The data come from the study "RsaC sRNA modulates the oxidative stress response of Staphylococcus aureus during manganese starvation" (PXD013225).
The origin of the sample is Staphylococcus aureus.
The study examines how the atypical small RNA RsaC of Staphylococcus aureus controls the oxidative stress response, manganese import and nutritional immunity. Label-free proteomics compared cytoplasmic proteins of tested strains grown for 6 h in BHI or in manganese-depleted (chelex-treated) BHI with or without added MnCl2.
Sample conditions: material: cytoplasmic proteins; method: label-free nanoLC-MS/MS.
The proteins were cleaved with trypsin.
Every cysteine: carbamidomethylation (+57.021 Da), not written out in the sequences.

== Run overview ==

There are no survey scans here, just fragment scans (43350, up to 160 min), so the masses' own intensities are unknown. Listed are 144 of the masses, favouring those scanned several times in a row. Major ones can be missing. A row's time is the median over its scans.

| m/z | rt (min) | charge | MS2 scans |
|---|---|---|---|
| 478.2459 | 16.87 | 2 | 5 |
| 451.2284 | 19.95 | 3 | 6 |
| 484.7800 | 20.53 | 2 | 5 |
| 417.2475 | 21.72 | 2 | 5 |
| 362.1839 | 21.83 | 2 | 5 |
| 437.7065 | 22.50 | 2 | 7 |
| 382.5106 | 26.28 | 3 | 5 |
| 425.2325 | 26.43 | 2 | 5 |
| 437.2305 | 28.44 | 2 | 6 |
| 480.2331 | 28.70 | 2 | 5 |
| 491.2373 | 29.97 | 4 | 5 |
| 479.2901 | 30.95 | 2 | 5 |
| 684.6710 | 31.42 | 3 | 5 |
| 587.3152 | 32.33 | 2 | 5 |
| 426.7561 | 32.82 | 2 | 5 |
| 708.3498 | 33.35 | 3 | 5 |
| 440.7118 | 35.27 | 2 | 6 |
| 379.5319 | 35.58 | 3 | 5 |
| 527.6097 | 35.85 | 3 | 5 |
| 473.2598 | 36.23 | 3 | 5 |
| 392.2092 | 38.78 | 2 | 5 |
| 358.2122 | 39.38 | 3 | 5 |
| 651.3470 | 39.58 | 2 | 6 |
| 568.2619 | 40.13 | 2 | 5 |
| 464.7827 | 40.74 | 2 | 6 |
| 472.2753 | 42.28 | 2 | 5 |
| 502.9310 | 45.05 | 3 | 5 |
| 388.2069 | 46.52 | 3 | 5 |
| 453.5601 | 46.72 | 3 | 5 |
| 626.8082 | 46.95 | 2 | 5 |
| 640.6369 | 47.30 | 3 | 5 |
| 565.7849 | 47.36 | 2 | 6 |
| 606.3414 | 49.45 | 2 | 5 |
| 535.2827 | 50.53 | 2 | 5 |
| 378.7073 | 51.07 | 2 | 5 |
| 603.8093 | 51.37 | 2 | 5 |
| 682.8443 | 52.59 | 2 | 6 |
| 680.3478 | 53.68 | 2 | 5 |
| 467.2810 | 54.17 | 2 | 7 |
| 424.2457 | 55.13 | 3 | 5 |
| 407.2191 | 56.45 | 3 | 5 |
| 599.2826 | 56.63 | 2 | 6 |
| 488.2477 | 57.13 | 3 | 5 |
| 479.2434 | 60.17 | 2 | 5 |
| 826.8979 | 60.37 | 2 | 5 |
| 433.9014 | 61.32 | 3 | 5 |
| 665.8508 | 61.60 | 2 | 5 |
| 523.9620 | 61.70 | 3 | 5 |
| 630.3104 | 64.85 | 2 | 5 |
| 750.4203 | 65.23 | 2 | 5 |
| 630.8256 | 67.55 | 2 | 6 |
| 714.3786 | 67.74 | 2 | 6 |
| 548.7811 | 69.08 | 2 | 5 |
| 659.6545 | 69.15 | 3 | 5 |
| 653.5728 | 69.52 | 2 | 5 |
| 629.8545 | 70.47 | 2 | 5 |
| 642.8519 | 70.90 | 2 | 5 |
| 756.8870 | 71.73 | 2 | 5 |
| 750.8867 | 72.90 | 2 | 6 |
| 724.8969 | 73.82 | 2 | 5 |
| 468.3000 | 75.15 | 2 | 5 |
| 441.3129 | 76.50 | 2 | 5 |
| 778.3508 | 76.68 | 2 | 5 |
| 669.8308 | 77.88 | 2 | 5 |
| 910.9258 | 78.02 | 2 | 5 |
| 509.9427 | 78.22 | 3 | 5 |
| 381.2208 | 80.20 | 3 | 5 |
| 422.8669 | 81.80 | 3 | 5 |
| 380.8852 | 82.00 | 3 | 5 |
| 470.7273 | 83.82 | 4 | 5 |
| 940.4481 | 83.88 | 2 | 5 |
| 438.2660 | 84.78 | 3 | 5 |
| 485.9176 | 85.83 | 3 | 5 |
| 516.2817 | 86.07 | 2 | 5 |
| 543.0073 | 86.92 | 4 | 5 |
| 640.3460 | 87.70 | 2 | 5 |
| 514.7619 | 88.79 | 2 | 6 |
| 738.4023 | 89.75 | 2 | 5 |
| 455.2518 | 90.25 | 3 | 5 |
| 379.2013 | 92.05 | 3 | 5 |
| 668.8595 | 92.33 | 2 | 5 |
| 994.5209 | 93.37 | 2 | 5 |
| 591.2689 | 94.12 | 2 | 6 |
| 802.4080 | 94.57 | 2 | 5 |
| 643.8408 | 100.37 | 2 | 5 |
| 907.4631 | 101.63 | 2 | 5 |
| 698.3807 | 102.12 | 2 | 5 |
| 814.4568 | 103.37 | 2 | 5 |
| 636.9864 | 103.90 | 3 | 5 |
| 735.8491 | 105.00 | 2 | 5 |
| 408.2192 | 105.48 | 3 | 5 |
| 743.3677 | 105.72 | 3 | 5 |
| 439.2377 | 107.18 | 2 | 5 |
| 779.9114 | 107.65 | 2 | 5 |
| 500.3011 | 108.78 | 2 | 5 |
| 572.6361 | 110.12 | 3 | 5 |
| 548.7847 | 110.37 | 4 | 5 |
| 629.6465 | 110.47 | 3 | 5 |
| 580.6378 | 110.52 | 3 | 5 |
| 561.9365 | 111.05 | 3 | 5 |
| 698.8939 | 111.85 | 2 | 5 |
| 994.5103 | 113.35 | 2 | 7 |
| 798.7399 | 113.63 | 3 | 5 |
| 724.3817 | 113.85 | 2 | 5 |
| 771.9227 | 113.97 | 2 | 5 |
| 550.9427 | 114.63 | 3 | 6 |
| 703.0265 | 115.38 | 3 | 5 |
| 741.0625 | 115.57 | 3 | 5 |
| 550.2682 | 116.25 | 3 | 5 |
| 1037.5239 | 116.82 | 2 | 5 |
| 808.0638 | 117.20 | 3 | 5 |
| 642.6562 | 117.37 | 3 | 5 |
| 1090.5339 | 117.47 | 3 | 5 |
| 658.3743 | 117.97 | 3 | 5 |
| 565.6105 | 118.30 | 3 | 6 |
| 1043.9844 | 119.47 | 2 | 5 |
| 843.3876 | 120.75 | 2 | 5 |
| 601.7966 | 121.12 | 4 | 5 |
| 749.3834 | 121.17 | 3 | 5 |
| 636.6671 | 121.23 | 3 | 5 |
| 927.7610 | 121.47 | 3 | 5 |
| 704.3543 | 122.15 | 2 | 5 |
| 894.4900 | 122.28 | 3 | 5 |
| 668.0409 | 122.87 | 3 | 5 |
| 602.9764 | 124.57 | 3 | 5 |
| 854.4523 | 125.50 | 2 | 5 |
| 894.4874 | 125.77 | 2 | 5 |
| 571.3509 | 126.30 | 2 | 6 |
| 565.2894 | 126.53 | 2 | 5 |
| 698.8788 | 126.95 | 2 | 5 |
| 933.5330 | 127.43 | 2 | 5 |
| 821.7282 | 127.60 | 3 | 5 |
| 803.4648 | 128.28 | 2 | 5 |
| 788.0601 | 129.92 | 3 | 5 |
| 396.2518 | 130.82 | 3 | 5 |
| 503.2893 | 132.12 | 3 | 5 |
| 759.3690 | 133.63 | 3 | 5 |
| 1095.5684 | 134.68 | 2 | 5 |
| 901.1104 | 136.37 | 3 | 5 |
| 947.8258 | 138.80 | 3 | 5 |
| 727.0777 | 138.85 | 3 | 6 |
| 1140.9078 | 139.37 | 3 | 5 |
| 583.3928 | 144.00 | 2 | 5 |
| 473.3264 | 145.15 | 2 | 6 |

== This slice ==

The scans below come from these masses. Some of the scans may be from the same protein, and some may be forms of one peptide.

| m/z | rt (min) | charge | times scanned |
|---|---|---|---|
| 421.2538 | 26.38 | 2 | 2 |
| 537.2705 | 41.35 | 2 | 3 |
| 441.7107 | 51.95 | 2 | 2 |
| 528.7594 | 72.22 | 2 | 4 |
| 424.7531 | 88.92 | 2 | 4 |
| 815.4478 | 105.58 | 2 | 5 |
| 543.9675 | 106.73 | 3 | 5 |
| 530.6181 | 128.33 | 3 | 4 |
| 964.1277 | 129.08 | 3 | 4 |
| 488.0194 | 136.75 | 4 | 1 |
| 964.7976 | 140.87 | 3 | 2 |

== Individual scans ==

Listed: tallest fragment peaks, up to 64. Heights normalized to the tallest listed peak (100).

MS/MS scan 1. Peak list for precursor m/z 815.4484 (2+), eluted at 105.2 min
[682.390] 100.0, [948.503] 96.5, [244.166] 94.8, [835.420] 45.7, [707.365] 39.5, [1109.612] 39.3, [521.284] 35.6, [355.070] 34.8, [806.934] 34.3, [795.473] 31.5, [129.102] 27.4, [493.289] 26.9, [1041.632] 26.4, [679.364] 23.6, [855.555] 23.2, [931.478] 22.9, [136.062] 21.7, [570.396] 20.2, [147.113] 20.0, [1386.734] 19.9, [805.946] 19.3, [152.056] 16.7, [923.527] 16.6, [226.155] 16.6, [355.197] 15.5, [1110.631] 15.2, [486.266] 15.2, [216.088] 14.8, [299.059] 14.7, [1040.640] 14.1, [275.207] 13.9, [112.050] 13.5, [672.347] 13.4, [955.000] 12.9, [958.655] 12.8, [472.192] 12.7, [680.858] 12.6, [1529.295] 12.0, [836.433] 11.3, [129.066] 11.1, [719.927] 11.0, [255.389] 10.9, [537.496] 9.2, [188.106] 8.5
Proposed peptides:
* LGVNHWQIPVNQPK (confidence 99%)
From: Catalase (katA, Q9L4S1) (or a close relative)
Explained peaks:
[682.390] 100.0 <y6>, [948.503] 96.5 <b8>, [244.166] 94.8 <y2>, [835.420] 45.7 <b7>, [707.365] 39.5 <b6>, [1109.612] 39.3 <y9>, [521.284] 35.6 <b5>, [355.070] 34.8 <unassigned>, [806.934] 34.3 <parent-NH3^2>, [795.473] 31.5 <y7>, [129.102] 27.4 <y1-H2O>, [493.289] 26.9 <a5>, [1041.632] 26.4 <unassigned>, [679.364] 23.6 <a6>, [855.555] 23.2 <unassigned>, [931.478] 22.9 <b8-NH3>, [136.062] 21.7 <unassigned>, [570.396] 20.2 <unassigned>, [147.113] 20.0 <y1>, [1386.734] 19.9 <b12>, [805.946] 19.3 <unassigned>, [152.056] 16.7 <unassigned>, [923.527] 16.6 <y8>, [226.155] 16.6 <y2-H2O>, [355.197] 15.5 <y3-NH3>, [1110.631] 15.2 <unassigned>, [486.266] 15.2 <y4>, [216.088] 14.8 <unassigned>, [299.059] 14.7 <unassigned>, [1040.640] 14.1 <unassigned>, [275.207] 13.9 <unassigned>, [112.050] 13.5 <unassigned>, [672.347] 13.4 <y11-NH3^2>, [955.000] 12.9 <unassigned>, [958.655] 12.8 <unassigned>, [472.192] 12.7 <unassigned>, [680.858] 12.6 <y11^2>, [1529.295] 12.0 <unassigned>, [836.433] 11.3 <unassigned>, [129.066] 11.1 <unassigned>, [719.927] 11.0 <unassigned>, [255.389] 10.9 <unassigned>, [537.496] 9.2 <unassigned>, [188.106] 8.5 <unassigned>

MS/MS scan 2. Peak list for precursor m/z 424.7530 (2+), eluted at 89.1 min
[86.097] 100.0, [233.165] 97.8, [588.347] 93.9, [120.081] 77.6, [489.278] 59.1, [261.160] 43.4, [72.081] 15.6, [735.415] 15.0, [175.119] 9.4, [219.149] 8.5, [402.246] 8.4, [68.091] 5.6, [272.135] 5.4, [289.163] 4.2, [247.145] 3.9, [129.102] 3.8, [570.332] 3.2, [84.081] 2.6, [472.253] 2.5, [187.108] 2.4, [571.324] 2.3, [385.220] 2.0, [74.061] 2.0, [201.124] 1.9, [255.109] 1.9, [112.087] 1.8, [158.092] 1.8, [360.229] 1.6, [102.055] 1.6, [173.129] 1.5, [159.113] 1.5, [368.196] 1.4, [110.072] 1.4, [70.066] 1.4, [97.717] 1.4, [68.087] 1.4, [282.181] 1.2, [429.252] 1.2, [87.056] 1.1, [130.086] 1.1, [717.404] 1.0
Proposed peptides:
* LFVSLNR (confidence 99%)
From: Catalase (katA, Q9L4S1) (or a close relative)
Explained peaks:
[86.097] 100.0 <Imm-L/I>, [233.165] 97.8 <a2>, [588.347] 93.9 <y5>, [120.081] 77.6 <Imm-F>, [489.278] 59.1 <y4>, [261.160] 43.4 <b2>, [72.081] 15.6 <Imm-V>, [735.415] 15.0 <y6>, [175.119] 9.4 <y1>, [219.149] 8.5 <internal-FV-CO>, [402.246] 8.4 <y3>, [68.091] 5.6 <unassigned>, [272.135] 5.4 <y2-NH3>, [289.163] 4.2 <y2>, [247.145] 3.9 <internal-FV>, [129.102] 3.8 <unassigned>, [570.332] 3.2 <y5-H2O>, [84.081] 2.6 <unassigned>, [472.253] 2.5 <y4-NH3>, [187.108] 2.4 <internal-VS>, [571.324] 2.3 <y5-NH3>, [385.220] 2.0 <y3-NH3>, [74.061] 2.0 <unassigned>, [201.124] 1.9 <internal-SL>, [255.109] 1.9 <unassigned>, [112.087] 1.8 <Imm-R-NH3>, [158.092] 1.8 <y1-NH3>, [360.229] 1.6 <b3>, [102.055] 1.6 <unassigned>, [173.129] 1.5 <internal-SL-CO>, [159.113] 1.5 <internal-VS-CO>, [368.196] 1.4 <unassigned>, [110.072] 1.4 <unassigned>, [70.066] 1.4 <unassigned>, [97.717] 1.4 <unassigned>, [68.087] 1.4 <unassigned>, [282.181] 1.2 <unassigned>, [429.252] 1.2 <b4-H2O>, [87.056] 1.1 <Imm-N>, [130.086] 1.1 <unassigned>, [717.404] 1.0 <y6-H2O>

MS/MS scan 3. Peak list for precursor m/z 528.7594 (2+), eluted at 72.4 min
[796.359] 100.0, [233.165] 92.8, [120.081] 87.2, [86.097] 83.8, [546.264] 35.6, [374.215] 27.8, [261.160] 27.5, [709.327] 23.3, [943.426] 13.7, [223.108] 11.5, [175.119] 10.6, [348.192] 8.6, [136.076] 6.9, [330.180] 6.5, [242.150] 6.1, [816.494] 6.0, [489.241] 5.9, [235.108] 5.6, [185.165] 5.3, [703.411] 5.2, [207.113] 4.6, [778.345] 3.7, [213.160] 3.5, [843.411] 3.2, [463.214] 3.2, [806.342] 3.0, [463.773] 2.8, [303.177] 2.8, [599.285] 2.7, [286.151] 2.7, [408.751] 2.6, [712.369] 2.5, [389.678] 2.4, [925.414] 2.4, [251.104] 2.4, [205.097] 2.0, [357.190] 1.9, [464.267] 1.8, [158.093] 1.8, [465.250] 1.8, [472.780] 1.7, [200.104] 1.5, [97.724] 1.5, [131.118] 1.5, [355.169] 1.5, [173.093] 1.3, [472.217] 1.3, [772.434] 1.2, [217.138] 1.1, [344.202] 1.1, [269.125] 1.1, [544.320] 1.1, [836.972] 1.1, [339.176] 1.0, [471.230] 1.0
Proposed peptides:
* LFSYGDAQR (confidence 99%)
From: Catalase (katA, Q9L4S1) (or a close relative)
Explained peaks:
[796.359] 100.0 <y7>, [233.165] 92.8 <a2>, [120.081] 87.2 <Imm-F>, [86.097] 83.8 <Imm-L/I>, [546.264] 35.6 <y5>, [374.215] 27.8 <y3>, [261.160] 27.5 <b2>, [709.327] 23.3 <y6>, [943.426] 13.7 <y8>, [223.108] 11.5 <internal-SY-CO>, [175.119] 10.6 <y1>, [348.192] 8.6 <b3>, [136.076] 6.9 <Imm-Y>, [330.180] 6.5 <b3-H2O>, [242.150] 6.1 <unassigned>, [816.494] 6.0 <unassigned>, [489.241] 5.9 <y4>, [235.108] 5.6 <internal-FS>, [185.165] 5.3 <unassigned>, [703.411] 5.2 <unassigned>, [207.113] 4.6 <internal-FS-CO>, [778.345] 3.7 <y7-H2O>, [213.160] 3.5 <unassigned>, [843.411] 3.2 <unassigned>, [463.214] 3.2 <y8-H2O^2>, [806.342] 3.0 <unassigned>, [463.773] 2.8 <unassigned>, [303.177] 2.8 <y2>, [599.285] 2.7 <unassigned>, [286.151] 2.7 <y2-NH3>, [408.751] 2.6 <unassigned>, [712.369] 2.5 <unassigned>, [389.678] 2.4 <y7-H2O^2>, [925.414] 2.4 <y8-H2O>, [251.104] 2.4 <internal-SY>, [205.097] 2.0 <unassigned>, [357.190] 1.9 <y3-NH3>, [464.267] 1.8 <unassigned>, [158.093] 1.8 <y1-NH3>, [465.250] 1.8 <unassigned>, [472.780] 1.7 <unassigned>, [200.104] 1.5 <internal-AQ>, [97.724] 1.5 <unassigned>, [131.118] 1.5 <unassigned>, [355.169] 1.5 <y6^2>, [173.093] 1.3 <unassigned>, [472.217] 1.3 <y8^2>, [772.434] 1.2 <unassigned>, [217.138] 1.1 <unassigned>, [344.202] 1.1 <unassigned>, [269.125] 1.1 <unassigned>, [544.320] 1.1 <unassigned>, [836.972] 1.1 <unassigned>, [339.176] 1.0 <unassigned>, [471.230] 1.0 <y4-H2O>

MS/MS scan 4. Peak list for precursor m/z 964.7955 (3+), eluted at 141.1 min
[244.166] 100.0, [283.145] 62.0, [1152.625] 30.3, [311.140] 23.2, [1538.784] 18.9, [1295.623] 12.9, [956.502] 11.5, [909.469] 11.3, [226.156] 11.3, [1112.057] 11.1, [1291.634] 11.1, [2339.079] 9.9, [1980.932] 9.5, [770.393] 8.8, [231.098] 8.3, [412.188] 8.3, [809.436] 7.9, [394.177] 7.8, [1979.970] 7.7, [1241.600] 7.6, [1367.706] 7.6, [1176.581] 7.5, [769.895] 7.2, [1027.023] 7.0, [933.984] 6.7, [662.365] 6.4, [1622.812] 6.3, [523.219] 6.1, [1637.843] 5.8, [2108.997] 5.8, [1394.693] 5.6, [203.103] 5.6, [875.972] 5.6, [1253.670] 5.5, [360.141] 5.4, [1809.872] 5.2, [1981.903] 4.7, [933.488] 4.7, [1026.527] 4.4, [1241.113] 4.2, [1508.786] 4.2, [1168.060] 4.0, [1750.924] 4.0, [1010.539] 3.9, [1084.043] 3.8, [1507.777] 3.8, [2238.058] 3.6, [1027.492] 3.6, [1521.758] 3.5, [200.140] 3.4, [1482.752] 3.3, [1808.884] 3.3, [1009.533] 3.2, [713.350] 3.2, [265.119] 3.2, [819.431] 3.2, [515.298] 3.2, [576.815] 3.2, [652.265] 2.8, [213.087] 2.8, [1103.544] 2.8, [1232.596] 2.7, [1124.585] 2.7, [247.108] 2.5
Proposed peptides:
* FYTEEGNWDLVGNNTPVFFFRDPK (confidence 99%)
From: Catalase (katA, Q9L4S1) (or a close relative)
Explained peaks:
[244.166] 100.0 <y2>, [283.145] 62.0 <a2>, [1152.625] 30.3 <y9>, [311.140] 23.2 <b2>, [1538.784] 18.9 <y13>, [1295.623] 12.9 <unassigned>, [956.502] 11.5 <y7>, [909.469] 11.3 <unassigned>, [226.156] 11.3 <y2-H2O>, [1112.057] 11.1 <y19^2>, [1291.634] 11.1 <y22^2>, [2339.079] 9.9 <unassigned>, [1980.932] 9.5 <unassigned>, [770.393] 8.8 <y13^2+i>, [231.098] 8.3 <internal-TE>, [412.188] 8.3 <b3>, [809.436] 7.9 <y6>, [394.177] 7.8 <b3-H2O>, [1979.970] 7.7 <unassigned>, [1241.600] 7.6 <unassigned>, [1367.706] 7.6 <y11>, [1176.581] 7.5 <y20^2>, [769.895] 7.2 <y13^2>, [1027.023] 7.0 <y17^2+i>, [933.984] 6.7 <y16^2+i>, [662.365] 6.4 <y5>, [1622.812] 6.3 <unassigned>, [523.219] 6.1 <b4-H2O>, [1637.843] 5.8 <y14>, [2108.997] 5.8 <unassigned>, [1394.693] 5.6 <unassigned>, [203.103] 5.6 <internal-TE-CO>, [875.972] 5.6 <y15^2>, [1253.670] 5.5 <y10>, [360.141] 5.4 <internal-TEE>, [1809.872] 5.2 <unassigned>, [1981.903] 4.7 <unassigned>, [933.488] 4.7 <y16^2>, [1026.527] 4.4 <y17^2>, [1241.113] 4.2 <y21^2>, [1508.786] 4.2 <unassigned>, [1168.060] 4.0 <y20-NH3^2>, [1750.924] 4.0 <y15>, [1010.539] 3.9 <unassigned>, [1084.043] 3.8 <unassigned>, [1507.777] 3.8 <unassigned>, [2238.058] 3.6 <unassigned>, [1027.492] 3.6 <unassigned>, [1521.758] 3.5 <y13-NH3>, [200.140] 3.4 <unassigned>, [1482.752] 3.3 <unassigned>, [1808.884] 3.3 <unassigned>, [1009.533] 3.2 <unassigned>, [713.350] 3.2 <unassigned>, [265.119] 3.2 <internal-YT>, [819.431] 3.2 <y14^2>, [515.298] 3.2 <y4>, [576.815] 3.2 <y9^2>, [652.265] 2.8 <b5-H2O>, [213.087] 2.8 <internal-DP>, [1103.544] 2.8 <y19-NH3^2>, [1232.596] 2.7 <y21-NH3^2>, [1124.585] 2.7 <unassigned>, [247.108] 2.5 <internal-YT-H2O>

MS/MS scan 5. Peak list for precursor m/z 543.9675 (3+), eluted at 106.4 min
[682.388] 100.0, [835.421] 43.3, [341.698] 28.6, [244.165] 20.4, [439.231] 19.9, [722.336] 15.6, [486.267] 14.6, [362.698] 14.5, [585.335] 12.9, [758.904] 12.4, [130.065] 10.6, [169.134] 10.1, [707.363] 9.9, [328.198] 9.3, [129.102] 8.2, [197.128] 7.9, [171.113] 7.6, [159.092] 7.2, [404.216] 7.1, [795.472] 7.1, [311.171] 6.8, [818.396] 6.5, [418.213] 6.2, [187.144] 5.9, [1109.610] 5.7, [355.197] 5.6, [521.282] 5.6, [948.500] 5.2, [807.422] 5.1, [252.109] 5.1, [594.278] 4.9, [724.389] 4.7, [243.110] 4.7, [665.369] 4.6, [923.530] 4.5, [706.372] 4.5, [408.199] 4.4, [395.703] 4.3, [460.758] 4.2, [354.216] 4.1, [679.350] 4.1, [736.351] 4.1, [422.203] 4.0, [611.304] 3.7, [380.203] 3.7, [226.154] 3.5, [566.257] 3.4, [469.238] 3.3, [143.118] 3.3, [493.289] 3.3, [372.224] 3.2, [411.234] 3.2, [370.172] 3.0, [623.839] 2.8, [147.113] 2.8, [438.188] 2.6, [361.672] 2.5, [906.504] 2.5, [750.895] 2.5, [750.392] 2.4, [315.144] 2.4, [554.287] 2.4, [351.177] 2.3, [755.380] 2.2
The same neutral mass as scan 1, in a different charge state. Recurring here: that scan's b8, y1, y2, y4, y6, y7, y8 and y9.
Proposed peptides:
* LGVNHWQIPVNQPK (confidence 99%)
From: Catalase (katA, Q9L4S1) (or a close relative)
Explained peaks:
[682.388] 100.0 <y6>, [835.421] 43.3 <b7>, [341.698] 28.6 <y6^2>, [244.165] 20.4 <y2>, [439.231] 19.9 <internal-PVNQ>, [722.336] 15.6 <unassigned>, [486.267] 14.6 <y4>, [362.698] 14.5 <unassigned>, [585.335] 12.9 <y5>, [758.904] 12.4 <y13^2>, [130.065] 10.6 <unassigned>, [169.134] 10.1 <internal-PV-CO>, [707.363] 9.9 <b6>, [328.198] 9.3 <unassigned>, [129.102] 8.2 <y1-H2O>, [197.128] 7.9 <internal-PV>, [171.113] 7.6 <b2>, [159.092] 7.2 <Imm-W>, [404.216] 7.1 <unassigned>, [795.472] 7.1 <y7>, [311.171] 6.8 <internal-PVN>, [818.396] 6.5 <b7-NH3>, [418.213] 6.2 <b7^2>, [187.144] 5.9 <unassigned>, [1109.610] 5.7 <y9>, [355.197] 5.6 <y3-NH3>, [521.282] 5.6 <b5>, [948.500] 5.2 <b8>, [807.422] 5.1 <a7>, [252.109] 5.1 <internal-NH>, [594.278] 4.9 <unassigned>, [724.389] 4.7 <unassigned>, [243.110] 4.7 <internal-NQ>, [665.369] 4.6 <unassigned>, [923.530] 4.5 <y8>, [706.372] 4.5 <unassigned>, [408.199] 4.4 <internal-GVNH>, [395.703] 4.3 <unassigned>, [460.758] 4.2 <unassigned>, [354.216] 4.1 <y3-H2O>, [679.350] 4.1 <unassigned>, [736.351] 4.1 <unassigned>, [422.203] 4.0 <unassigned>, [611.304] 3.7 <unassigned>, [380.203] 3.7 <unassigned>, [226.154] 3.5 <y2-H2O>, [566.257] 3.4 <unassigned>, [469.238] 3.3 <y4-NH3>, [143.118] 3.3 <a2>, [493.289] 3.3 <a5>, [372.224] 3.2 <y3>, [411.234] 3.2 <unassigned>, [370.172] 3.0 <unassigned>, [623.839] 2.8 <y10^2>, [147.113] 2.8 <y1>, [438.188] 2.6 <internal-NHW>, [361.672] 2.5 <unassigned>, [906.504] 2.5 <y8-NH3>, [750.895] 2.5 <y13-NH3^2+i>, [750.392] 2.4 <y13-NH3^2>, [315.144] 2.4 <internal-WQ>, [554.287] 2.4 <unassigned>, [351.177] 2.3 <internal-VNH>, [755.380] 2.2 <unassigned>

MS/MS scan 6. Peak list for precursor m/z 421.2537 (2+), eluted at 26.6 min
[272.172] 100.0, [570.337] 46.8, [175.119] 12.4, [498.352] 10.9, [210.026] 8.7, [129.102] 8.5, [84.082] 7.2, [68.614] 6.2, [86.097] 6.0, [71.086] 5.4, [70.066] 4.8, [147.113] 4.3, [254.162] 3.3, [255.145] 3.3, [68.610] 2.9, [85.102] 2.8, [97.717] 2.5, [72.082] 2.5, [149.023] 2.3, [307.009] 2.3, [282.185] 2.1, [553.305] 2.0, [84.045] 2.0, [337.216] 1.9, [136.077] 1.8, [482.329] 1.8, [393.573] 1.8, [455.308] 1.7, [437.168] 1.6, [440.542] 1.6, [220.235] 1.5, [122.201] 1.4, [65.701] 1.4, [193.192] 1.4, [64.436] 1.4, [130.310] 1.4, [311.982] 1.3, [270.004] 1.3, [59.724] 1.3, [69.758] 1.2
Proposed peptides:
* AVKRDPR (confidence 90%)
From: Catalase (katA, Q9L4S1) (or a close relative)
Explained peaks:
[272.172] 100.0 <y2>, [570.337] 46.8 <b5>, [175.119] 12.4 <y1>, [498.352] 10.9 <unassigned>, [210.026] 8.7 <unassigned>, [129.102] 8.5 <unassigned>, [84.082] 7.2 <Imm-K-NH3>, [68.614] 6.2 <unassigned>, [86.097] 6.0 <unassigned>, [71.086] 5.4 <unassigned>, [70.066] 4.8 <Imm-P>, [147.113] 4.3 <unassigned>, [254.162] 3.3 <y2-H2O>, [255.145] 3.3 <y2-NH3>, [68.610] 2.9 <unassigned>, [85.102] 2.8 <unassigned>, [97.717] 2.5 <unassigned>, [72.082] 2.5 <Imm-V>, [149.023] 2.3 <unassigned>, [307.009] 2.3 <unassigned>, [282.185] 2.1 <b3-NH3>, [553.305] 2.0 <b5-NH3>, [84.045] 2.0 <unassigned>, [337.216] 1.9 <unassigned>, [136.077] 1.8 <unassigned>, [482.329] 1.8 <unassigned>, [393.573] 1.8 <unassigned>, [455.308] 1.7 <b4>, [437.168] 1.6 <unassigned>, [440.542] 1.6 <unassigned>, [220.235] 1.5 <unassigned>, [122.201] 1.4 <unassigned>, [65.701] 1.4 <unassigned>, [193.192] 1.4 <unassigned>, [64.436] 1.4 <unassigned>, [130.310] 1.4 <unassigned>, [311.982] 1.3 <unassigned>, [270.004] 1.3 <unassigned>, [59.724] 1.3 <unassigned>, [69.758] 1.2 <unassigned>

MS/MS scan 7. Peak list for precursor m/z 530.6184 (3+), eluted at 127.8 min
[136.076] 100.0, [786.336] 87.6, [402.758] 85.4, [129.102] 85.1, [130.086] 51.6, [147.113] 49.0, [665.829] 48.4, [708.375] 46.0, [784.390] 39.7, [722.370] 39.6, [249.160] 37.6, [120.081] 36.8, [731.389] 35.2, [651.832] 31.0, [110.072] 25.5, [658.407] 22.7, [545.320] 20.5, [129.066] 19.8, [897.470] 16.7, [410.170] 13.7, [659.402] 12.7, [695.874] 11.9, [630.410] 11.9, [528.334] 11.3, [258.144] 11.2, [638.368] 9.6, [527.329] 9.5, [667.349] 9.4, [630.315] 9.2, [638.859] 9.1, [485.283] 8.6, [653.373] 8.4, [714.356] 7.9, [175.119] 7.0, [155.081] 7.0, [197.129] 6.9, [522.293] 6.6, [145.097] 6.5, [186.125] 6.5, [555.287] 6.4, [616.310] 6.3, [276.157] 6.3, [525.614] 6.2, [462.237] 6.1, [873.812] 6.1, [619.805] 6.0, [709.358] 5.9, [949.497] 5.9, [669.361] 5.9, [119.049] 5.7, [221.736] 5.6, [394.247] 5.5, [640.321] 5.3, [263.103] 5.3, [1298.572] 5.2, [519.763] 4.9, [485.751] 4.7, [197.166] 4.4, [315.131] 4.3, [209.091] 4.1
Proposed peptides:
* GAADAERDIRGFALK (confidence 99%)
From: Catalase (katA, Q9L4S1)
Explained peaks:
[136.076] 100.0 <unassigned>, [786.336] 87.6 <b8>, [402.758] 85.4 <y7^2>, [129.102] 85.1 <y1-H2O>, [130.086] 51.6 <y1-NH3>, [147.113] 49.0 <y1>, [665.829] 48.4 <b13^2>, [708.375] 46.0 <unassigned>, [784.390] 39.7 <unassigned>, [722.370] 39.6 <b14^2>, [249.160] 37.6 <unassigned>, [120.081] 36.8 <Imm-F>, [731.389] 35.2 <y13^2>, [651.832] 31.0 <unassigned>, [110.072] 25.5 <unassigned>, [658.407] 22.7 <unassigned>, [545.320] 20.5 <unassigned>, [129.066] 19.8 <b2>, [897.470] 16.7 <unassigned>, [410.170] 13.7 <unassigned>, [659.402] 12.7 <unassigned>, [695.874] 11.9 <y12^2>, [630.410] 11.9 <unassigned>, [528.334] 11.3 <unassigned>, [258.144] 11.2 <unassigned>, [638.368] 9.6 <y11^2>, [527.329] 9.5 <unassigned>, [667.349] 9.4 <unassigned>, [630.315] 9.2 <b12^2>, [638.859] 9.1 <unassigned>, [485.283] 8.6 <unassigned>, [653.373] 8.4 <unassigned>, [714.356] 7.9 <unassigned>, [175.119] 7.0 <unassigned>, [155.081] 7.0 <unassigned>, [197.129] 6.9 <unassigned>, [522.293] 6.6 <unassigned>, [145.097] 6.5 <unassigned>, [186.125] 6.5 <unassigned>, [555.287] 6.4 <unassigned>, [616.310] 6.3 <unassigned>, [276.157] 6.3 <unassigned>, [525.614] 6.2 <unassigned>, [462.237] 6.1 <unassigned>, [873.812] 6.1 <unassigned>, [619.805] 6.0 <unassigned>, [709.358] 5.9 <unassigned>, [949.497] 5.9 <unassigned>, [669.361] 5.9 <unassigned>, [119.049] 5.7 <unassigned>, [221.736] 5.6 <unassigned>, [394.247] 5.5 <y7-NH3^2>, [640.321] 5.3 <unassigned>, [263.103] 5.3 <unassigned>, [1298.572] 5.2 <unassigned>, [519.763] 4.9 <unassigned>, [485.751] 4.7 <unassigned>, [197.166] 4.4 <unassigned>, [315.131] 4.3 <b4>, [209.091] 4.1 <unassigned>

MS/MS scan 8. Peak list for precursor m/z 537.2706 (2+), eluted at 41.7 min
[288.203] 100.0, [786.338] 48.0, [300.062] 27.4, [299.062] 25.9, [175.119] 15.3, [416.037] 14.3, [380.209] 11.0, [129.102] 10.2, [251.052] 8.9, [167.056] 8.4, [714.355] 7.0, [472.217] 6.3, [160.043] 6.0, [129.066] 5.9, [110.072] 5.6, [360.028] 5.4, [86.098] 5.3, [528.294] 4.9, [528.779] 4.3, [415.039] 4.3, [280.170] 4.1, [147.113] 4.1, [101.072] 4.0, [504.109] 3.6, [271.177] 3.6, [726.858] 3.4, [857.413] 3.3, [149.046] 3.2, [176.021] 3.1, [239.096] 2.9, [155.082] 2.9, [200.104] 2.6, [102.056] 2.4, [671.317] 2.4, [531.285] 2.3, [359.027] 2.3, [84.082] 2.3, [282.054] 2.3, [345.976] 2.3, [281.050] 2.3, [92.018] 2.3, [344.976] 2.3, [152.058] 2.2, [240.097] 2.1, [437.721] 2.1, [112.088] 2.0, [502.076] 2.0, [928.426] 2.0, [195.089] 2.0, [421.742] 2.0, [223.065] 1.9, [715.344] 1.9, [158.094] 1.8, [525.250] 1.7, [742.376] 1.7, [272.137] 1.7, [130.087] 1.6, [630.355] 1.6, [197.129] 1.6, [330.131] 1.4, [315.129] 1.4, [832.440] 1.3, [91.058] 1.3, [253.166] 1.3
Against scan 7, this peptide measures about 516.31 Da lighter. Recurring here: that scan's b2, b4 and b8. Shifted by that mass, divided by the ion's charge: scan 7's y11^2 to 380.209 (y6^2 here), y12^2 to 437.721 (y7^2 here).
Proposed peptides:
* GAADAERDIR (confidence 99%)
From: Catalase (katA, Q9L4S1)
Explained peaks:
[288.203] 100.0 <y2>, [786.338] 48.0 <b8>, [300.062] 27.4 <unassigned>, [299.062] 25.9 <unassigned>, [175.119] 15.3 <y1>, [416.037] 14.3 <unassigned>, [380.209] 11.0 <y6^2>, [129.102] 10.2 <unassigned>, [251.052] 8.9 <unassigned>, [167.056] 8.4 <unassigned>, [714.355] 7.0 <unassigned>, [472.217] 6.3 <internal-DAER>, [160.043] 6.0 <unassigned>, [129.066] 5.9 <b2>, [110.072] 5.6 <unassigned>, [360.028] 5.4 <unassigned>, [86.098] 5.3 <Imm-L/I>, [528.294] 4.9 <unassigned>, [528.779] 4.3 <unassigned>, [415.039] 4.3 <unassigned>, [280.170] 4.1 <unassigned>, [147.113] 4.1 <unassigned>, [101.072] 4.0 <a2>, [504.109] 3.6 <unassigned>, [271.177] 3.6 <y2-NH3>, [726.858] 3.4 <unassigned>, [857.413] 3.3 <y7-NH3>, [149.046] 3.2 <unassigned>, [176.021] 3.1 <unassigned>, [239.096] 2.9 <unassigned>, [155.082] 2.9 <unassigned>, [200.104] 2.6 <b3>, [102.056] 2.4 <Imm-E>, [671.317] 2.4 <b7>, [531.285] 2.3 <unassigned>, [359.027] 2.3 <unassigned>, [84.082] 2.3 <unassigned>, [282.054] 2.3 <unassigned>, [345.976] 2.3 <unassigned>, [281.050] 2.3 <unassigned>, [92.018] 2.3 <unassigned>, [344.976] 2.3 <unassigned>, [152.058] 2.2 <unassigned>, [240.097] 2.1 <unassigned>, [437.721] 2.1 <y7^2>, [112.088] 2.0 <Imm-R-NH3>, [502.076] 2.0 <unassigned>, [928.426] 2.0 <unassigned>, [195.089] 2.0 <unassigned>, [421.742] 2.0 <unassigned>, [223.065] 1.9 <unassigned>, [715.344] 1.9 <unassigned>, [158.094] 1.8 <y1-NH3>, [525.250] 1.7 <unassigned>, [742.376] 1.7 <unassigned>, [272.137] 1.7 <internal-RD>, [130.087] 1.6 <unassigned>, [630.355] 1.6 <unassigned>, [197.129] 1.6 <unassigned>, [330.131] 1.4 <unassigned>, [315.129] 1.4 <b4>, [832.440] 1.3 <unassigned>, [91.058] 1.3 <unassigned>, [253.166] 1.3 <unassigned>

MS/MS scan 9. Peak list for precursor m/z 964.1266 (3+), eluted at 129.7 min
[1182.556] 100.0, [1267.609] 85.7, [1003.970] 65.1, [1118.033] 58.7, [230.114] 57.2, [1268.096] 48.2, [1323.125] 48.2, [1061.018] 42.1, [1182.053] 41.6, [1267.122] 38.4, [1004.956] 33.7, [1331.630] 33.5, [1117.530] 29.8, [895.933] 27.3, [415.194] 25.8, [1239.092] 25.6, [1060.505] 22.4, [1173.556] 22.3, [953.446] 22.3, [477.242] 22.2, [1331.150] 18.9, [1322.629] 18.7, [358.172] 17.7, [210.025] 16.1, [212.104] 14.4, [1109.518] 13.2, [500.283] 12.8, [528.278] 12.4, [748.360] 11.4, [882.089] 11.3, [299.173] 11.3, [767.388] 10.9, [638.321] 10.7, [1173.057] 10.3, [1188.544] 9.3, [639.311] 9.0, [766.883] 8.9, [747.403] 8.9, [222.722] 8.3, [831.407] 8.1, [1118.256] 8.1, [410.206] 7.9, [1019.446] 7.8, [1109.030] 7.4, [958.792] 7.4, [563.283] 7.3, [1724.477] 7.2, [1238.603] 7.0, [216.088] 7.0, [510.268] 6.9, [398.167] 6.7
Proposed peptides:
* TQQGIENLTDEEAAEIIATDRDSSQR (confidence 99%)
From: Catalase (katA, Q9L4S1)
Explained peaks:
[1182.556] 100.0 <y21^2+i>, [1267.609] 85.7 <unassigned>, [1003.970] 65.1 <y18^2>, [1118.033] 58.7 <y20^2+i>, [230.114] 57.2 <b2>, [1268.096] 48.2 <unassigned>, [1323.125] 48.2 <y24-NH3^2+i>, [1061.018] 42.1 <unassigned>, [1182.053] 41.6 <y21^2>, [1267.122] 38.4 <y23^2>, [1004.956] 33.7 <unassigned>, [1331.630] 33.5 <unassigned>, [1117.530] 29.8 <y20^2>, [895.933] 27.3 <y16^2>, [415.194] 25.8 <b4>, [1239.092] 25.6 <unassigned>, [1060.505] 22.4 <y19^2>, [1173.556] 22.3 <y21-NH3^2>, [953.446] 22.3 <y17^2>, [477.242] 22.2 <y4>, [1331.150] 18.9 <y24^2>, [1322.629] 18.7 <y24-NH3^2>, [358.172] 17.7 <b3>, [210.025] 16.1 <unassigned>, [212.104] 14.4 <b2-H2O>, [1109.518] 13.2 <unassigned>, [500.283] 12.8 <a5>, [528.278] 12.4 <b5>, [748.360] 11.4 <y6>, [882.089] 11.3 <unassigned>, [299.173] 11.3 <internal-QGI>, [767.388] 10.9 <y14^2+i>, [638.321] 10.7 <unassigned>, [1173.057] 10.3 <y21-H2O^2>, [1188.544] 9.3 <unassigned>, [639.311] 9.0 <b6-H2O>, [766.883] 8.9 <y14^2>, [747.403] 8.9 <unassigned>, [222.722] 8.3 <unassigned>, [831.407] 8.1 <y15^2>, [1118.256] 8.1 <unassigned>, [410.206] 7.9 <unassigned>, [1019.446] 7.8 <unassigned>, [1109.030] 7.4 <y20-NH3^2>, [958.792] 7.4 <unassigned>, [563.283] 7.3 <unassigned>, [1724.477] 7.2 <unassigned>, [1238.603] 7.0 <y22^2>, [216.088] 7.0 <unassigned>, [510.268] 6.9 <b5-H2O>, [398.167] 6.7 <b4-NH3>

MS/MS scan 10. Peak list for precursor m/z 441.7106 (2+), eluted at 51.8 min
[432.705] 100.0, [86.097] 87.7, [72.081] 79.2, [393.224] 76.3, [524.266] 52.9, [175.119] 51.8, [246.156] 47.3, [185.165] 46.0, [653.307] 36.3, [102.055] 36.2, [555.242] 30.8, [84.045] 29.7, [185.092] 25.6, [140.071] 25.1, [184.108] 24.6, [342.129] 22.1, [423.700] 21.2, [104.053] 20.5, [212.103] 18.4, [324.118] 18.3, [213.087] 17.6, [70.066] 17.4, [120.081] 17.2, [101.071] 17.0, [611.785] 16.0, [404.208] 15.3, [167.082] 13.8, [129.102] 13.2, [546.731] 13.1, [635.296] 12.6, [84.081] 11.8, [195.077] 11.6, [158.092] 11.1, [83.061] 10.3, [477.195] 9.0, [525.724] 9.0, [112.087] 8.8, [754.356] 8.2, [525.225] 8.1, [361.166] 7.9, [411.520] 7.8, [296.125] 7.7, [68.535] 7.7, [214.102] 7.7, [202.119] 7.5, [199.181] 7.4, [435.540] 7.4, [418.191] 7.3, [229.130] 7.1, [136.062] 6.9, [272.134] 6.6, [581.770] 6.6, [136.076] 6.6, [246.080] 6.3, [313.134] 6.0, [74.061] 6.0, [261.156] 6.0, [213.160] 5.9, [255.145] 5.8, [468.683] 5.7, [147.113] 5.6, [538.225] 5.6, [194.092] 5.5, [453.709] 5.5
Proposed peptides:
* QTEMFAR (confidence 99%)
From: Catalase (katA, Q9L4S1) (or a close relative)
Explained peaks:
[432.705] 100.0 <parent-H2O^2>, [86.097] 87.7 <unassigned>, [72.081] 79.2 <unassigned>, [393.224] 76.3 <y3>, [524.266] 52.9 <y4>, [175.119] 51.8 <y1>, [246.156] 47.3 <y2>, [185.165] 46.0 <unassigned>, [653.307] 36.3 <y5>, [102.055] 36.2 <Imm-E>, [555.242] 30.8 <unassigned>, [84.045] 29.7 <Imm-E-H2O>, [185.092] 25.6 <unassigned>, [140.071] 25.1 <unassigned>, [184.108] 24.6 <unassigned>, [342.129] 22.1 <b3-NH3>, [423.700] 21.2 <unassigned>, [104.053] 20.5 <Imm-M>, [212.103] 18.4 <b2-H2O>, [324.118] 18.3 <unassigned>, [213.087] 17.6 <b2-NH3>, [70.066] 17.4 <unassigned>, [120.081] 17.2 <Imm-F>, [101.071] 17.0 <a1>, [611.785] 16.0 <unassigned>, [404.208] 15.3 <unassigned>, [167.082] 13.8 <unassigned>, [129.102] 13.2 <unassigned>, [546.731] 13.1 <unassigned>, [635.296] 12.6 <y5-H2O>, [84.081] 11.8 <unassigned>, [195.077] 11.6 <unassigned>, [158.092] 11.1 <y1-NH3>, [83.061] 10.3 <unassigned>, [477.195] 9.0 <unassigned>, [525.724] 9.0 <unassigned>, [112.087] 8.8 <Imm-R-NH3>, [754.356] 8.2 <y6>, [525.225] 8.1 <unassigned>, [361.166] 7.9 <unassigned>, [411.520] 7.8 <unassigned>, [296.125] 7.7 <unassigned>, [68.535] 7.7 <unassigned>, [214.102] 7.7 <unassigned>, [202.119] 7.5 <a2>, [199.181] 7.4 <unassigned>, [435.540] 7.4 <unassigned>, [418.191] 7.3 <unassigned>, [229.130] 7.1 <y2-NH3>, [136.062] 6.9 <unassigned>, [272.134] 6.6 <unassigned>, [581.770] 6.6 <unassigned>, [136.076] 6.6 <unassigned>, [246.080] 6.3 <unassigned>, [313.134] 6.0 <unassigned>, [74.061] 6.0 <Imm-T>, [261.156] 6.0 <unassigned>, [213.160] 5.9 <unassigned>, [255.145] 5.8 <unassigned>, [468.683] 5.7 <unassigned>, [147.113] 5.6 <unassigned>, [538.225] 5.6 <unassigned>, [194.092] 5.5 <unassigned>, [453.709] 5.5 <unassigned>

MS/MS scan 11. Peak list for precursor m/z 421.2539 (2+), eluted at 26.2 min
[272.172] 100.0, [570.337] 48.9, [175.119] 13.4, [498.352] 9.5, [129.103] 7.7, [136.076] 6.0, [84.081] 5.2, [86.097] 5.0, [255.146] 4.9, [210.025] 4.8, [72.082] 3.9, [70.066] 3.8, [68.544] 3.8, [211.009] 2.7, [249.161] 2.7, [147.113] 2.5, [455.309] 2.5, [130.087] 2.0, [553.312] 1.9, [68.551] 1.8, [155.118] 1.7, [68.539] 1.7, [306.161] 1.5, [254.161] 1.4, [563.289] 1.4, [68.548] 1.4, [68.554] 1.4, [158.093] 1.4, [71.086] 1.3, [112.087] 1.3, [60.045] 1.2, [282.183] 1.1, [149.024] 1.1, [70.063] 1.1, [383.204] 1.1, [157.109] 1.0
Same precursor as scan 6 and at about the same time. Recurring here: that scan's b4, b5, y1 and y2.
Proposed peptides:
* AVKRDPR (confidence 90%)
From: Catalase (katA, Q9L4S1) (or a close relative)
Explained peaks:
[272.172] 100.0 <y2>, [570.337] 48.9 <b5>, [175.119] 13.4 <y1>, [498.352] 9.5 <unassigned>, [129.103] 7.7 <unassigned>, [136.076] 6.0 <unassigned>, [84.081] 5.2 <Imm-K-NH3>, [86.097] 5.0 <unassigned>, [255.146] 4.9 <y2-NH3>, [210.025] 4.8 <unassigned>, [72.082] 3.9 <Imm-V>, [70.066] 3.8 <Imm-P>, [68.544] 3.8 <unassigned>, [211.009] 2.7 <unassigned>, [249.161] 2.7 <unassigned>, [147.113] 2.5 <unassigned>, [455.309] 2.5 <b4>, [130.087] 2.0 <unassigned>, [553.312] 1.9 <b5-NH3>, [68.551] 1.8 <unassigned>, [155.118] 1.7 <unassigned>, [68.539] 1.7 <unassigned>, [306.161] 1.5 <unassigned>, [254.161] 1.4 <y2-H2O>, [563.289] 1.4 <unassigned>, [68.548] 1.4 <unassigned>, [68.554] 1.4 <unassigned>, [158.093] 1.4 <y1-NH3>, [71.086] 1.3 <unassigned>, [112.087] 1.3 <Imm-R-NH3>, [60.045] 1.2 <unassigned>, [282.183] 1.1 <b3-NH3>, [149.024] 1.1 <unassigned>, [70.063] 1.1 <unassigned>, [383.204] 1.1 <unassigned>, [157.109] 1.0 <y1-H2O>

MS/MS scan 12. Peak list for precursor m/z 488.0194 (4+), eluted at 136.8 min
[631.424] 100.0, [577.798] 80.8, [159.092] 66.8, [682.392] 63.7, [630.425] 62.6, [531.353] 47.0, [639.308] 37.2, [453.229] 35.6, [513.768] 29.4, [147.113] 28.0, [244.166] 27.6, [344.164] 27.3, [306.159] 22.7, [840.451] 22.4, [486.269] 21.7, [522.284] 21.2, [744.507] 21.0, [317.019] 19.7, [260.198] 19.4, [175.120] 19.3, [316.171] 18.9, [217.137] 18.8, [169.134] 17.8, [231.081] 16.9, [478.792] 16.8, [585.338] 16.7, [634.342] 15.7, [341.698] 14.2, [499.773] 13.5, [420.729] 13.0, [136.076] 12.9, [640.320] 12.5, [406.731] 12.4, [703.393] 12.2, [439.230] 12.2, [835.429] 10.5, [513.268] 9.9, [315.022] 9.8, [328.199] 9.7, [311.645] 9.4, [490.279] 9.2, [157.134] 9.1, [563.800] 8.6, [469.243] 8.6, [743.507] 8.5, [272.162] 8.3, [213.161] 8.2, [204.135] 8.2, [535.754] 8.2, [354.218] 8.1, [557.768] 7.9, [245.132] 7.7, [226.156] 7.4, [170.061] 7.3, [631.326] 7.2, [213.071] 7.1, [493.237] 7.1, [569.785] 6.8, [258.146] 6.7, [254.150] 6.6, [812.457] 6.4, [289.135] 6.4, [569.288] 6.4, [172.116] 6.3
Relative to scan 1, this peptide measures about 319.17 Da heavier. Recurring here: scan 1's y1, y2, y4 and y6. Shifted by that mass: scan 1's b5 to 840.451 (b7 here).
Proposed peptides:
* YRLGVNHWQIPVNQPK (confidence 99%)
From: Catalase (katA, Q9L4S1) (or a close relative)
Explained peaks:
[631.424] 100.0 <unassigned>, [577.798] 80.8 <b9^2>, [159.092] 66.8 <Imm-W>, [682.392] 63.7 <y6>, [630.425] 62.6 <unassigned>, [531.353] 47.0 <unassigned>, [639.308] 37.2 <unassigned>, [453.229] 35.6 <unassigned>, [513.768] 29.4 <b8^2>, [147.113] 28.0 <y1>, [244.166] 27.6 <y2>, [344.164] 27.3 <unassigned>, [306.159] 22.7 <unassigned>, [840.451] 22.4 <b7>, [486.269] 21.7 <y4>, [522.284] 21.2 <unassigned>, [744.507] 21.0 <unassigned>, [317.019] 19.7 <unassigned>, [260.198] 19.4 <unassigned>, [175.120] 19.3 <unassigned>, [316.171] 18.9 <unassigned>, [217.137] 18.8 <unassigned>, [169.134] 17.8 <unassigned>, [231.081] 16.9 <unassigned>, [478.792] 16.8 <unassigned>, [585.338] 16.7 <y5>, [634.342] 15.7 <b10^2>, [341.698] 14.2 <y6^2>, [499.773] 13.5 <unassigned>, [420.729] 13.0 <b7^2>, [136.076] 12.9 <Imm-Y>, [640.320] 12.5 <unassigned>, [406.731] 12.4 <unassigned>, [703.393] 12.2 <b6>, [439.230] 12.2 <internal-PVNQ>, [835.429] 10.5 <unassigned>, [513.268] 9.9 <unassigned>, [315.022] 9.8 <unassigned>, [328.199] 9.7 <unassigned>, [311.645] 9.4 <unassigned>, [490.279] 9.2 <b4>, [157.134] 9.1 <unassigned>, [563.800] 8.6 <unassigned>, [469.243] 8.6 <y4-NH3>, [743.507] 8.5 <unassigned>, [272.162] 8.3 <unassigned>, [213.161] 8.2 <unassigned>, [204.135] 8.2 <unassigned>, [535.754] 8.2 <unassigned>, [354.218] 8.1 <y3-H2O>, [557.768] 7.9 <unassigned>, [245.132] 7.7 <unassigned>, [226.156] 7.4 <y2-H2O>, [170.061] 7.3 <unassigned>, [631.326] 7.2 <unassigned>, [213.071] 7.1 <unassigned>, [493.237] 7.1 <unassigned>, [569.785] 6.8 <b9-NH3^2+i>, [258.146] 6.7 <unassigned>, [254.150] 6.6 <unassigned>, [812.457] 6.4 <a7>, [289.135] 6.4 <unassigned>, [569.288] 6.4 <b9-NH3^2>, [172.116] 6.3 <unassigned>

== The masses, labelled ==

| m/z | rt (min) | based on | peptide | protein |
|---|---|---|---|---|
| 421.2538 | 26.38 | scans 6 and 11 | AVKRDPR | katA (or a close relative) |
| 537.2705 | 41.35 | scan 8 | GAADAERDIR | katA |
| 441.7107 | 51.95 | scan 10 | QTEMFAR | katA (or a close relative) |
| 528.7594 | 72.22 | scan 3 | LFSYGDAQR | katA (or a close relative) |
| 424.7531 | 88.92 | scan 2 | LFVSLNR | katA (or a close relative) |
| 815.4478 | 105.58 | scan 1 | LGVNHWQIPVNQPK | katA (or a close relative) |
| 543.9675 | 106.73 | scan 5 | LGVNHWQIPVNQPK | katA (or a close relative) |
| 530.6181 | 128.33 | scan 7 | GAADAERDIRGFALK | katA |
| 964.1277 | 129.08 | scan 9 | TQQGIENLTDEEAAEIIATDRDSSQR | katA |
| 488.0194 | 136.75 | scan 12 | YRLGVNHWQIPVNQPK | katA (or a close relative) |
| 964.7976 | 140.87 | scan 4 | FYTEEGNWDLVGNNTPVFFFRDPK | katA (or a close relative) |

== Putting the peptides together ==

- Scans 1, 2, 3, 4, 5, 6, 7, 8, 9, 10, 11 and 12: 10 peptides of Catalase (katA, Q9L4S1). These scans cover residues 87-93, 102-154, 219-244 and 336-360 of its 505 residues. 7 of the peptides could also come from a close relative.